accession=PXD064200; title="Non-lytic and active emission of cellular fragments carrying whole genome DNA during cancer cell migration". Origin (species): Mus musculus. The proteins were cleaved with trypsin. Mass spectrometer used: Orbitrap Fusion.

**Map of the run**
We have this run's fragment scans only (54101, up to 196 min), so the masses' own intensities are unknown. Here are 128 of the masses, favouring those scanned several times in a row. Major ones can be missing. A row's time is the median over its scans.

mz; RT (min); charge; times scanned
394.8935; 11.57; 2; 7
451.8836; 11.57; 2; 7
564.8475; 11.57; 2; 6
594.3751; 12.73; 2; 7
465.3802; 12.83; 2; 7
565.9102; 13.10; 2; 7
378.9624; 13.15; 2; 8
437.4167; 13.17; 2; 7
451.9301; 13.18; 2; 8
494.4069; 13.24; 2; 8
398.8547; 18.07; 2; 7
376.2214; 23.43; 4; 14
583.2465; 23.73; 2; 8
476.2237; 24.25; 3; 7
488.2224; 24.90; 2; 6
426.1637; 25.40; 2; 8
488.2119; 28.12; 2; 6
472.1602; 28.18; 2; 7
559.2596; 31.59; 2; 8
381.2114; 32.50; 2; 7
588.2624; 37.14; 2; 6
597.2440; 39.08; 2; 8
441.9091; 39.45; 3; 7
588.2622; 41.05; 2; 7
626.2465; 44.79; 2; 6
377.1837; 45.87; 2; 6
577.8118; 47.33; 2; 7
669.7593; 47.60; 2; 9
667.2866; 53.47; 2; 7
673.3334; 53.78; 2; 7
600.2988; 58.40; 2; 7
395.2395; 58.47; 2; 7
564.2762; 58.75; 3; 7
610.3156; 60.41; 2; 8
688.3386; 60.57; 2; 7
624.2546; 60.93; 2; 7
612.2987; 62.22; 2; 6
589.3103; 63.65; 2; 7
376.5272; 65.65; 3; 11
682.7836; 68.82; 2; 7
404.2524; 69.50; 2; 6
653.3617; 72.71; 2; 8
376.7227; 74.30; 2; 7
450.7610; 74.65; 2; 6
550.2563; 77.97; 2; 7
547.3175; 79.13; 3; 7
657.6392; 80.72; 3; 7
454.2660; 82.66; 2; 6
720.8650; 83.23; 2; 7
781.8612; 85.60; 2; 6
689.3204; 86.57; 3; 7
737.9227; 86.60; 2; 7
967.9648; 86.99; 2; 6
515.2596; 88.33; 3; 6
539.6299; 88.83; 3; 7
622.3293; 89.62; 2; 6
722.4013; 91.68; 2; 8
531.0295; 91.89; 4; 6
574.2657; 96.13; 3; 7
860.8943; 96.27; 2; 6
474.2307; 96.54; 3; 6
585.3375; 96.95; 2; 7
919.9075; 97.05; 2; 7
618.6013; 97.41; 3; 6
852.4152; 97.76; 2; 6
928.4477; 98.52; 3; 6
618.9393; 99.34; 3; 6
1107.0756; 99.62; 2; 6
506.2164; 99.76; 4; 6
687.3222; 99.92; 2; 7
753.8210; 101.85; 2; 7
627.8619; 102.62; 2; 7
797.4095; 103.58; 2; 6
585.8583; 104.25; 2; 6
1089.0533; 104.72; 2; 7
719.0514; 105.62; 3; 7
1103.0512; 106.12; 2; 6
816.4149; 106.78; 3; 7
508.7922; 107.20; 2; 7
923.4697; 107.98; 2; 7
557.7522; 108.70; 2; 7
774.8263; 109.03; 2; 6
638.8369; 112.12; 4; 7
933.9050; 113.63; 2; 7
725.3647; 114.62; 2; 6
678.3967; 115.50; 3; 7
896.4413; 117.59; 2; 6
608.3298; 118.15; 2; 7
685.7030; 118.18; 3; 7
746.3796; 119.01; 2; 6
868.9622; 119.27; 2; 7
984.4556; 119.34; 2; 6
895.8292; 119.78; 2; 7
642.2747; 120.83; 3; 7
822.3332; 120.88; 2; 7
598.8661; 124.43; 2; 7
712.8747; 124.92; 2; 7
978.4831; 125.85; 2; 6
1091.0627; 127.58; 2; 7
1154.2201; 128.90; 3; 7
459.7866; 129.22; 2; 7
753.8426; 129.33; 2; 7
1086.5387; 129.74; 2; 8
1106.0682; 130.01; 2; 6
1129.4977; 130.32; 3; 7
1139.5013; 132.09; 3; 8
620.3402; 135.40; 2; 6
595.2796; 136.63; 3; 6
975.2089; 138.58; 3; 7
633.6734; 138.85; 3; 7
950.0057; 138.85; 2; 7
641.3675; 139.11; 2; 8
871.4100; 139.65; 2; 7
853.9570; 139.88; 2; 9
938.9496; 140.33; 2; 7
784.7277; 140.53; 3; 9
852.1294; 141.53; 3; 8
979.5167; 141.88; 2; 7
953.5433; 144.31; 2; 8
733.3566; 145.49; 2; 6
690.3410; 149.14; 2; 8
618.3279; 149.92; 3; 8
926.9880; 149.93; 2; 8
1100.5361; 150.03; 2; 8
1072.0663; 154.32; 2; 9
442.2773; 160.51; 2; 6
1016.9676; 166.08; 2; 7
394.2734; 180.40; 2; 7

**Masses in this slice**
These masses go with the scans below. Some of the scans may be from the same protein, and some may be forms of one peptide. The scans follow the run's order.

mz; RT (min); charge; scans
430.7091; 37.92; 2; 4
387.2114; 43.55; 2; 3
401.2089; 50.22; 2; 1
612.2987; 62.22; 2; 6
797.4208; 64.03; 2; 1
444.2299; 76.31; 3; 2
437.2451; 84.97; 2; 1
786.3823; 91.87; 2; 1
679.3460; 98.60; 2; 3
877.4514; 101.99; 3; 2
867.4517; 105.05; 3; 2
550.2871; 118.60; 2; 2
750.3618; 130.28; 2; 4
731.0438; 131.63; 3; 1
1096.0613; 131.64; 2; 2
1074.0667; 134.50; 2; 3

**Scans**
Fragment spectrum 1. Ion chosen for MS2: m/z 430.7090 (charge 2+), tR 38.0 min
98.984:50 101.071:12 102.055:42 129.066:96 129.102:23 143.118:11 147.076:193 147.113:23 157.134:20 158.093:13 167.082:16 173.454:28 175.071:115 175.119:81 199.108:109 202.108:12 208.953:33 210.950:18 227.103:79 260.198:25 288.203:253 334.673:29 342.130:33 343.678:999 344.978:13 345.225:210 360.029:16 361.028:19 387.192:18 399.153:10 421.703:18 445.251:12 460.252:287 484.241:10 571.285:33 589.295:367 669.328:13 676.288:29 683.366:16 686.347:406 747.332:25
Putative IDs:
1. SSPEDGIR 99%
Source protein: Fibronectin (Fn1, P11276)
Fragment assignments:
  102.055 Imm-E
  147.076 a2
  158.093 y1-NH3
  175.071 b2
  175.119 y1
  199.108 int(PE-CO)
  227.103 int(PE)
  288.203 y2
  334.673 y6-H2O(2+)
  342.130 int(PED)
  343.678 y6(2+)
  345.225 y3
  387.192 y7(2+)
  399.153 int(PEDG)
  421.703 p-H2O(2+)
  460.252 y4
  571.285 y5-H2O
  589.295 y5
  669.328 y6-NH3
  686.347 y6

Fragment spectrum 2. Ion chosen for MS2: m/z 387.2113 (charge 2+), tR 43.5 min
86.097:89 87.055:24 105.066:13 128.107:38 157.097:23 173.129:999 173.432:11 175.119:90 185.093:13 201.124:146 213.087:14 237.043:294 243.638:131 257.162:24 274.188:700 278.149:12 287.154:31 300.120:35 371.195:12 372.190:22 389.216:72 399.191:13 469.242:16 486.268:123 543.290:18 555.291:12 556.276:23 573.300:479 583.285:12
Putative IDs:
1. SISPDVR 98%
Source protein: Fibronectin (Fn1, P11276)
Fragment assignments:
  86.097 Imm-L/I
  157.097 int(SP-CO)
  173.129 a2
  175.119 y1
  185.093 int(SP)
  201.124 b2
  213.087 int(PD)
  243.638 y4(2+)
  257.162 y2-NH3
  274.188 y2
  278.149 y5-H2O(2+)
  287.154 y5(2+)
  300.120 int(SPD)
  372.190 y3-NH3
  389.216 y3
  399.191 int(SPDV)
  469.242 y4-NH3
  486.268 y4
  555.291 y5-H2O
  556.276 y5-NH3
  573.300 y5

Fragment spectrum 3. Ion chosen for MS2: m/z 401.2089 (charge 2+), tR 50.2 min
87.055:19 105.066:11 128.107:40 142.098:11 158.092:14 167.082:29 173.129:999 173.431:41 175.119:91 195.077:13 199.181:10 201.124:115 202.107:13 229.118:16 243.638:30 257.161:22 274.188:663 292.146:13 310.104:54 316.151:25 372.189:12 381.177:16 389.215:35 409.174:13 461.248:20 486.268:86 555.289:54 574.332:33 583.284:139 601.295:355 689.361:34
Against scan 2, the neutral mass is about 28.00 Da heavier. Recurring here: that scan's b2, y1, y2, y3, y4 and y4(2+). Shifted by that mass: that scan's y5 to 601.295.
Putative IDs:
1. SIS(fo)PDVR 90%
Source protein: Fibronectin (Fn1, P11276)
Fragment assignments:
  158.092 y1-NH3
  173.129 a2
  175.119 y1
  201.124 b2
  229.118 int(IS(fo))
  243.638 y4(2+)
  257.161 y2-NH3
  274.188 y2
  292.146 y5-H2O(2+)
  316.151 b3
  372.189 y3-NH3
  389.215 y3
  486.268 y4
  583.284 y5-H2O
  601.295 y5

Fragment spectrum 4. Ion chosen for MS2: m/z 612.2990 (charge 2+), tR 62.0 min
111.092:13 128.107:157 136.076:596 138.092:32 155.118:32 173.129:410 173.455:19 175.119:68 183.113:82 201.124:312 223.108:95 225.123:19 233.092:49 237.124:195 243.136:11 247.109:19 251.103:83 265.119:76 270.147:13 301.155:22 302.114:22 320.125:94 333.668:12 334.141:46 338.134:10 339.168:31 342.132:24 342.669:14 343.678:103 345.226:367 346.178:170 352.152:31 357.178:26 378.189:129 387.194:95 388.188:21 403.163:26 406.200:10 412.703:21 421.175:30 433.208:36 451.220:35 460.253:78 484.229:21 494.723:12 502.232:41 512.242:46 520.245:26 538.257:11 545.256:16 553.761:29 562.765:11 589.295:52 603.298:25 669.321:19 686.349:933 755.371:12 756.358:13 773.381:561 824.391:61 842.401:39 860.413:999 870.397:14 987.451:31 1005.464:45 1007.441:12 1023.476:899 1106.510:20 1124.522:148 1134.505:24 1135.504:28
Compared with scan 1, the neutral mass is about 363.18 Da heavier. Shared peaks include that scan's y1, y3, y4, y5, y6, y6(2+) and y7(2+). Shifted by that mass: scan 1's b2 to 538.257 (b5 here).
Putative IDs:
1. VTYSSPEDGIR 99%
Source protein: Fibronectin (Fn1, P11276)
Fragment assignments:
  136.076 Imm-Y
  173.129 a2
  175.119 y1
  183.113 b2-H2O
  201.124 b2
  223.108 int(YS-CO)
  233.092 int(YS-H2O)
  237.124 int(TY-CO)
  247.109 int(TY-H2O)
  251.103 int(YS)
  265.119 int(TY)
  320.125 int(YSS-H2O)
  334.141 int(TYS-H2O)
  338.134 int(YSS)
  342.132 int(PED)
  343.678 y6(2+)
  345.226 y3
  346.178 b3-H2O
  352.152 int(TYS)
  378.189 y7-H2O(2+)
  387.194 y7(2+)
  433.208 b4-H2O
  451.220 b4
  460.253 y4
  512.242 y9(2+)
  520.245 b5-H2O
  538.257 b5
  553.761 y10-H2O(2+)
  562.765 y10(2+)
  589.295 y5
  603.298 p-H2O(2+)
  669.321 y6-NH3
  686.349 y6
  755.371 y7-H2O
  756.358 y7-NH3
  773.381 y7
  842.401 y8-H2O
  860.413 y8
  1005.464 y9-H2O
  1023.476 y9
  1106.510 y10-H2O
  1124.522 y10

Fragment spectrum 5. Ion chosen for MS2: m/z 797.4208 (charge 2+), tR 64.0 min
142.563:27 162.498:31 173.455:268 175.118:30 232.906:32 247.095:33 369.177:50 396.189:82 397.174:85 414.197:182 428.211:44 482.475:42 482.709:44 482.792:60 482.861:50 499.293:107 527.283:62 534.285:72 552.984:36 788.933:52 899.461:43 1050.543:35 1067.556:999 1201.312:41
Putative IDs:
1. QVDAIPANGQTPVQR 90%
Source protein: Fibronectin (Fn1, P11276)
Fragment assignments:
  175.118 y1
  396.189 b4-H2O
  397.174 b4-NH3
  414.197 b4
  499.293 y4
  527.283 b5
  534.285 y10(2+)
  899.461 y8
  1050.543 y10-NH3
  1067.556 y10

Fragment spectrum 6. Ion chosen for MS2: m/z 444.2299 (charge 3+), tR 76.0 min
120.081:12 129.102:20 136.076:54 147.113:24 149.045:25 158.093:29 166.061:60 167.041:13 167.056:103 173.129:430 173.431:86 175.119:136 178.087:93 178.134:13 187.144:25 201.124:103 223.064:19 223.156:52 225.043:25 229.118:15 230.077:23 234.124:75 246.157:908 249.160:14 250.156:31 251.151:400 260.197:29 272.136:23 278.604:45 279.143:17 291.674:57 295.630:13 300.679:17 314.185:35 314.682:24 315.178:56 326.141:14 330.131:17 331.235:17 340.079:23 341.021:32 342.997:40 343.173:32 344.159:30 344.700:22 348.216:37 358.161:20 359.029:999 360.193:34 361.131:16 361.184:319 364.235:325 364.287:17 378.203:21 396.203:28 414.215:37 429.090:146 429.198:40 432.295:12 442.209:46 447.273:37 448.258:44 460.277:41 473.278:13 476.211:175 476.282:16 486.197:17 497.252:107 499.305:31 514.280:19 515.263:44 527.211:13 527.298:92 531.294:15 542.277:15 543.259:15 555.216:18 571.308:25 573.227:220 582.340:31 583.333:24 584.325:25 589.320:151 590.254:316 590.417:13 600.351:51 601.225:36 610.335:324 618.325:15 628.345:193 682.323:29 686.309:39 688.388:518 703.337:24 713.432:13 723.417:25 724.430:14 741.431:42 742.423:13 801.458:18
Putative IDs:
1. IHLYTLNDN(deam)AR 99%
Source protein: Fibronectin (Fn1, P11276)
Fragment assignments:
  136.076 Imm-Y
  158.093 y1-NH3
  175.119 y1
  223.156 a2
  230.077 int(ND)
  246.157 y2
  251.151 b2
  295.630 y5(2+)
  343.173 y3-H2O
  344.159 y3-NH3
  360.193 int(LYT-H2O)
  361.184 y3
  364.235 b3
  378.203 int(LYT)
  414.215 int(HLY)
  476.211 y4
  499.305 a4
  515.263 int(HLYT)
  527.298 b4
  573.227 y5-NH3
  590.254 y5
  600.351 a5
  610.335 b5-H2O
  628.345 b5
  686.309 y6-NH3
  703.337 y6
  713.432 a6
  723.417 b6-H2O
  741.431 b6

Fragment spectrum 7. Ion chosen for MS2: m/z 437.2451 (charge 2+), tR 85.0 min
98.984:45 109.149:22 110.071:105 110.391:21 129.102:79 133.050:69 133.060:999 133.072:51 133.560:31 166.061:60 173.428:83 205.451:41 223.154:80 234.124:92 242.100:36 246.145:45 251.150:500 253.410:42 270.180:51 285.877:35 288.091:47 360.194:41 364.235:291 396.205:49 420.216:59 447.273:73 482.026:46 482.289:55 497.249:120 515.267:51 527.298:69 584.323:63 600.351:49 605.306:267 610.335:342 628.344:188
Against scan 6, this peptide measures about 457.19 Da lighter. Recurring here: scan 6's b2, b3, b4 and b5. Shifted by that mass: scan 6's y5 to 133.060 (y1 here), y6 to 246.145 (y2 here).
Putative IDs:
1. IHLYTLN 98%
Source protein: Fibronectin (Fn1, P11276)
Fragment assignments:
  110.071 Imm-H
  133.060 y1
  223.154 a2
  246.145 y2
  251.150 b2
  364.235 b3
  527.298 b4
  600.351 a5
  610.335 b5-H2O
  628.344 b5

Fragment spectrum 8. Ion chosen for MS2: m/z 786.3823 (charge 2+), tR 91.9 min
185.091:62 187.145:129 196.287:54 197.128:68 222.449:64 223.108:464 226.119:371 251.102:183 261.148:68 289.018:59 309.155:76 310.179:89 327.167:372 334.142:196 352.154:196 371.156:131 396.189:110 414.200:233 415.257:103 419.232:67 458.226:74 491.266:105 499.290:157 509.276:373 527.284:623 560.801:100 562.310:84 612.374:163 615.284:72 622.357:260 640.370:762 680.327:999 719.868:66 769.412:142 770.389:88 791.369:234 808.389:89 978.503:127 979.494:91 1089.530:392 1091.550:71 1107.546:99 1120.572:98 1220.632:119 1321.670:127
Putative IDs:
1. SYTIT(fo)GLQPGTDYK 90%
Source protein: Fibronectin (Fn1, P11276)
Fragment assignments:
  223.108 a2
  251.102 b2
  310.179 y2
  334.142 b3-H2O
  352.154 b3
  371.156 int(PGTD)
  396.189 y7-NH3(2+)
  680.327 y6
  791.369 y7-NH3
  808.389 y7
  978.503 y9
  1089.530 y10-H2O
  1107.546 y10
  1220.632 y11
  1321.670 y12

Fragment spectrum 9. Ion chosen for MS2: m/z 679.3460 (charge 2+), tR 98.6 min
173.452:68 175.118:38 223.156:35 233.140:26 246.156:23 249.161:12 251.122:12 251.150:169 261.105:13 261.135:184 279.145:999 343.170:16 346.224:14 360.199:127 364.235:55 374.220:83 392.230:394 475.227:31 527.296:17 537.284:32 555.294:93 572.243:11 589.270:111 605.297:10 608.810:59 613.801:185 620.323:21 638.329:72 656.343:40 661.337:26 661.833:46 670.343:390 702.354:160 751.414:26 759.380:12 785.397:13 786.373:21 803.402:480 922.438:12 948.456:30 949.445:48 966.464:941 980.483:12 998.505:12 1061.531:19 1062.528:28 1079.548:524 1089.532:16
Putative IDs:
1. (fo)-IHLYTLNDNAR 90%
Source protein: Fibronectin (Fn1, P11276)
Fragment assignments:
  175.118 y1
  246.156 y2
  251.150 a2
  261.135 b2-H2O
  279.145 b2
  343.170 y3-NH3
  360.199 y3
  364.235 a3
  374.220 b3-H2O
  392.230 b3
  475.227 y4
  527.296 a4
  537.284 b4-H2O
  555.294 b4
  572.243 y5-NH3
  589.270 y5
  608.810 y10(2+)
  638.329 b5-H2O
  656.343 b5
  670.343 p-H2O(2+)
  702.354 y6
  751.414 b6-H2O
  785.397 y7-H2O
  786.373 y7-NH3
  803.402 y7
  948.456 y8-H2O
  949.445 y8-NH3
  966.464 y8
  980.483 b8-H2O
  998.505 b8
  1061.531 y9-H2O
  1062.528 y9-NH3
  1079.548 y9

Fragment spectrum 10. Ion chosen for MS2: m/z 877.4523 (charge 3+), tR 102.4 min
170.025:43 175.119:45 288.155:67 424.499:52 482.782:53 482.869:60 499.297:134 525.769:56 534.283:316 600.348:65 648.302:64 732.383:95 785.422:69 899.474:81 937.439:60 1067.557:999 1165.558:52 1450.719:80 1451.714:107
Putative IDs:
1. TK(cm)TETITGFQVDAIPANGQTPVQR 40%
2. something unlisted 60%
Source protein: Fibronectin (Fn1, P11276), if the peptide is right
Fragment assignments:
  175.119 y1
  288.155 b2
  499.297 y4
  525.769 y10-NH3(2+)
  534.283 y10(2+)
  600.348 y5
  732.383 b6
  785.422 y7
  899.474 y8
  1067.557 y10
  1165.558 b10
  1450.719 b13
  1451.714 b13 M+1

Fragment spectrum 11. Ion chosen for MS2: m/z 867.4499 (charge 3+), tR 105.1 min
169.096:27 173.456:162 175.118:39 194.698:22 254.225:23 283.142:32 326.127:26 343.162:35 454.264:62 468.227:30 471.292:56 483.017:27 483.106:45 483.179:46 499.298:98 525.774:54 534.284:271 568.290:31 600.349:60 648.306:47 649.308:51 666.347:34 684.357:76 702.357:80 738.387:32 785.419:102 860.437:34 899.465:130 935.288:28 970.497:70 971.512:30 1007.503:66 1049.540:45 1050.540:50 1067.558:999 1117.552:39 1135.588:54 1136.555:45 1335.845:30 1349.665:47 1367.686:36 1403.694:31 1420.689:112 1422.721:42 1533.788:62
Putative IDs:
1. (fo)-TKTETITGFQVDAIPANGQTPVQR 30%
2. TKTET(fo)ITGFQVDAIPANGQTPVQR 20%
3. T(fo)KTETITGFQVDAIPANGQTPVQR 20%
4. TKT(fo)ETITGFQVDAIPANGQTPVQR 20%
The peaks do not settle the modification site.
Source protein: Fibronectin (Fn1, P11276)
Fragment assignments (first sequence):
  169.096 int(PA)
  175.118 y1
  283.142 int(PAN)
  343.162 int(QVD)
  499.298 y4
  525.774 y10-NH3(2+)
  534.284 y10(2+)
  568.290 b10(2+)
  600.349 y5
  684.357 b6-H2O
  702.357 b6
  785.419 y7
  860.437 b8
  899.465 y8
  970.497 y9
  1007.503 b9
  1049.540 y10-H2O
  1050.540 y10-NH3
  1067.558 y10
  1117.552 b10-H2O
  1349.665 b12
  1403.694 b13-NH3
  1420.689 b13
  1533.788 b14

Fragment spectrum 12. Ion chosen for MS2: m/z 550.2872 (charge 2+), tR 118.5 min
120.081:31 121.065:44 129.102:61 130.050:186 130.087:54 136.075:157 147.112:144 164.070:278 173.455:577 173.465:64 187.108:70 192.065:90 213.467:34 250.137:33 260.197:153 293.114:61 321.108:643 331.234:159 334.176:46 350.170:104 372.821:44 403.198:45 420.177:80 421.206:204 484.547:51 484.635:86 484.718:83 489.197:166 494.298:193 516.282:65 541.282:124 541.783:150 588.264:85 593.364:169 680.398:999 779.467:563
Putative IDs:
1. (fo)-YEVSVYALK 90%
Source protein: Fibronectin (Fn1, P11276)
Fragment assignments:
  129.102 y1-H2O
  130.087 y1-NH3
  136.075 Imm-Y
  147.112 y1
  164.070 a1
  187.108 int(VS)
  192.065 b1
  260.197 y2
  293.114 a2
  321.108 b2
  331.234 y3
  334.176 int(VYA)
  350.170 int(SVY)
  420.177 b3
  421.206 int(SVYA)
  489.197 b4-H2O
  494.298 y4
  541.282 p-H2O(2+)
  541.783 p-H2O(2+) M+1
  588.264 b5-H2O
  593.364 y5
  680.398 y6
  779.467 y7

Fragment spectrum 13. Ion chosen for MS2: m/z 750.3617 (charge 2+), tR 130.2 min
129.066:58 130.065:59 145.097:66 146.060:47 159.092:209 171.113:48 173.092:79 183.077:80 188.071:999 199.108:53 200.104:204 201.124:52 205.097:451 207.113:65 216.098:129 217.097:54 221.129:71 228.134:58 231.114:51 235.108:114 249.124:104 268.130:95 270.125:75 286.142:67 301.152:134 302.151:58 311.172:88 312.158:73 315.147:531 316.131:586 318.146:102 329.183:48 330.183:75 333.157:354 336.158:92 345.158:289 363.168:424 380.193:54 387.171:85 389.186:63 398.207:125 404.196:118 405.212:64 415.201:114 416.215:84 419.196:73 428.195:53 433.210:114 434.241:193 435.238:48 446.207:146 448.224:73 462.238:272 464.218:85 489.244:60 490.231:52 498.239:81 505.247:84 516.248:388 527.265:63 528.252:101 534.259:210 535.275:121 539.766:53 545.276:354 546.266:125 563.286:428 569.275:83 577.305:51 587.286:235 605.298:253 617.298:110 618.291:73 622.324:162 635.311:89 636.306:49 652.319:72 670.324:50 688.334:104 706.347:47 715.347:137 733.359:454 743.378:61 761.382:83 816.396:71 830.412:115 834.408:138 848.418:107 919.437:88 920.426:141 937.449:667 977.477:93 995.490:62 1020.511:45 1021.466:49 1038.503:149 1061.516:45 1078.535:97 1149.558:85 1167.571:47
Putative IDs:
1. FSQVTPTSFTAQW 99%
Source protein: Fibronectin (Fn1, P11276)
Fragment assignments:
  145.097 int(TA-CO)
  159.092 Imm-W
  171.113 int(TP-CO)
  173.092 int(TA)
  199.108 int(TP)
  200.104 int(AQ)
  201.124 int(VT)
  205.097 y1
  207.113 a2
  216.098 int(SQ)
  217.097 b2-H2O
  221.129 int(FT-CO)
  228.134 int(QV)
  231.114 int(FT-H2O)
  235.108 b2
  249.124 int(FT)
  268.130 int(PTS-H2O)
  286.142 int(PTS)
  301.152 int(TAQ)
  311.172 int(QVT-H2O)
  315.147 y2-H2O
  316.131 y2-NH3
  318.146 int(TSF-H2O)
  329.183 int(QVT)
  333.157 y2
  336.158 int(TSF)
  345.158 b3-H2O
  363.168 b3
  387.171 y3-NH3
  404.196 y3
  416.215 int(SQVT)
  433.210 int(PTSF)
  434.241 a4
  448.224 int(FTAQ)
  462.238 b4
  505.247 y4
  534.259 int(PTSFT)
  545.276 b5-H2O
  546.266 b5-NH3
  563.286 b5
  605.298 int(PTSFTA)
  652.319 y5
  743.378 b7-H2O
  761.382 b7
  830.412 b8-H2O
  848.418 b8
  919.437 y8-H2O
  920.426 y8-NH3
  937.449 y8
  977.477 b9-H2O
  995.490 b9
  1021.466 y9-NH3
  1038.503 y9
  1078.535 b10-H2O
  1149.558 b11-H2O
  1167.571 b11

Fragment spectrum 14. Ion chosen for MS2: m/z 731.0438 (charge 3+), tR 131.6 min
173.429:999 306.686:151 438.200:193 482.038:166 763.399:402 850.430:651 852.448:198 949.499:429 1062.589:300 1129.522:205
Putative IDs:
1. EINLSPDSSSVIVSGLM(ox)VAT(fo)K 35%
2. something unlisted 65%
Source protein: Fibronectin (Fn1, P11276), if the peptide is right
Fragment assignments:
  763.399 y7
  850.430 y8
  949.499 y9
  1062.589 y10

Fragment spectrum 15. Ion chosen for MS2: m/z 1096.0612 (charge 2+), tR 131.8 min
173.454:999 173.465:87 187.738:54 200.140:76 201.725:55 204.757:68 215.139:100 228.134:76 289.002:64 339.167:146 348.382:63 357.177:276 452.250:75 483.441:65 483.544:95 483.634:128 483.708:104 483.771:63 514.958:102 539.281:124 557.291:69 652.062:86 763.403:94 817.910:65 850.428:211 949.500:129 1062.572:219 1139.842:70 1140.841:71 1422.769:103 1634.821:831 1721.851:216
Putative IDs:
1. EINLSPDSSSVIVSGLM(ox)VAT(fo)K 30%
2. EINLSPDSSSVIVS(fo)GLM(ox)VATK 5%
3. something unlisted 65%
The peaks do not settle the modification site.
Source protein: Fibronectin (Fn1, P11276), if the peptide is right
Fragment assignments (first sequence):
  200.140 int(IN-CO)
  215.139 a2
  228.134 int(IN)
  339.167 b3-H2O
  357.177 b3
  452.250 b4-H2O
  539.281 b5-H2O
  557.291 b5
  763.403 y7
  817.910 y16(2+)
  850.428 y8
  949.500 y9
  1062.572 y10
  1422.769 y14
  1634.821 y16
  1721.851 y17

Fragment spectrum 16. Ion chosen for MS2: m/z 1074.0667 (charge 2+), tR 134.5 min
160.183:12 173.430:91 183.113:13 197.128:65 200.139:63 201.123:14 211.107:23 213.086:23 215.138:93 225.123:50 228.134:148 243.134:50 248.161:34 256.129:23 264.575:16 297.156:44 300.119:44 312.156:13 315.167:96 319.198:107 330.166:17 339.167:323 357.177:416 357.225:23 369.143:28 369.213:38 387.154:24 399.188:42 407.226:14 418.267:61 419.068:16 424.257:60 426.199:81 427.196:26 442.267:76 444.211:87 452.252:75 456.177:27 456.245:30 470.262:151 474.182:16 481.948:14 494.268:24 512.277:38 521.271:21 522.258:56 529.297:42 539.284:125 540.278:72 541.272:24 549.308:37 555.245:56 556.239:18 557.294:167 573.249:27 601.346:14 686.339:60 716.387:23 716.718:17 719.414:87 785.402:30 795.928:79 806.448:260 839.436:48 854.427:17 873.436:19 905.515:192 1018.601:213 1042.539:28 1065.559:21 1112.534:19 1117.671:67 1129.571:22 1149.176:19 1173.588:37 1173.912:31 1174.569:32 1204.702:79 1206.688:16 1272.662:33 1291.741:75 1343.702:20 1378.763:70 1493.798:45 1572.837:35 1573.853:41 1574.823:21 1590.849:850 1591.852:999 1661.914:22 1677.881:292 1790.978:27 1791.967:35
Putative IDs:
1. EINLSPDSSSVIVSGLMVATK 99%
Source protein: Fibronectin (Fn1, P11276)
Fragment assignments:
  183.113 int(LS-H2O)
  200.139 int(IN-CO)
  201.123 int(LS)
  213.086 int(PD)
  215.138 a2
  225.123 b2-H2O
  228.134 int(IN)
  243.134 b2
  248.161 y2
  297.156 int(NLS-H2O)
  300.119 int(SPD)
  315.167 int(NLS)
  319.198 y3
  339.167 b3-H2O
  357.177 b3
  387.154 int(SPDS)
  418.267 y4
  442.267 a4
  452.252 b4-H2O
  470.262 b4
  474.182 int(PDSSS)
  529.297 a5
  539.284 b5-H2O
  549.308 y5
  557.294 b5
  719.414 y7
  795.928 y16(2+)
  806.448 y8
  839.436 y17(2+)
  905.515 y9
  1018.601 y10
  1065.559 p-NH3(2+)
  1117.671 y11
  1204.702 y12
  1291.741 y13
  1378.763 y14
  1493.798 y15
  1572.837 y16-H2O
  1573.853 y16-H2O M+1
  1590.849 y16
  1591.852 y16 M+1
  1677.881 y17
  1790.978 y18
  1791.967 y18 M+1

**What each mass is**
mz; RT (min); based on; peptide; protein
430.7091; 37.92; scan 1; SSPEDGIR; Fn1
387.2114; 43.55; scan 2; SISPDVR; Fn1
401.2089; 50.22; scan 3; SIS(fo)PDVR; Fn1
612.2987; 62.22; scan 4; VTYSSPEDGIR; Fn1
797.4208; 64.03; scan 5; QVDAIPANGQTPVQR; Fn1
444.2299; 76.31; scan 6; IHLYTLNDN(deam)AR; Fn1
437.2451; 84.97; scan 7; IHLYTLN; Fn1
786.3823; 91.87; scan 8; SYTIT(fo)GLQPGTDYK; Fn1
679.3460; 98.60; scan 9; (fo)-IHLYTLNDNAR; Fn1
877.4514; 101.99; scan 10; TK(cm)TETITGFQVDAIPANGQTPVQR (only a guess); Fn1, if the peptide is right
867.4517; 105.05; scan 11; (fo)-TKTETITGFQVDAIPANGQTPVQR (site uncertain); Fn1
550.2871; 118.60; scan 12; (fo)-YEVSVYALK; Fn1
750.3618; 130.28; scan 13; FSQVTPTSFTAQW; Fn1
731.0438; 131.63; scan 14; EINLSPDSSSVIVSGLM(ox)VAT(fo)K (only a guess); Fn1, if the peptide is right
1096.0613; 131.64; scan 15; EINLSPDSSSVIVSGLM(ox)VAT(fo)K (only a guess); Fn1, if the peptide is right
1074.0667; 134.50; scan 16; EINLSPDSSSVIVSGLMVATK; Fn1

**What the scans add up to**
- Scans 1, 2, 3, 4, 5, 6, 7, 8, 9, 11, 12, 13 and 16: 11 peptides of Fibronectin (Fn1, P11276). These scans cover residues 1754-1764, 1820-1832, 1857-1886 and 1926-1981 of its 2477 residues. Scans 10, 14 and 15 may belong here too.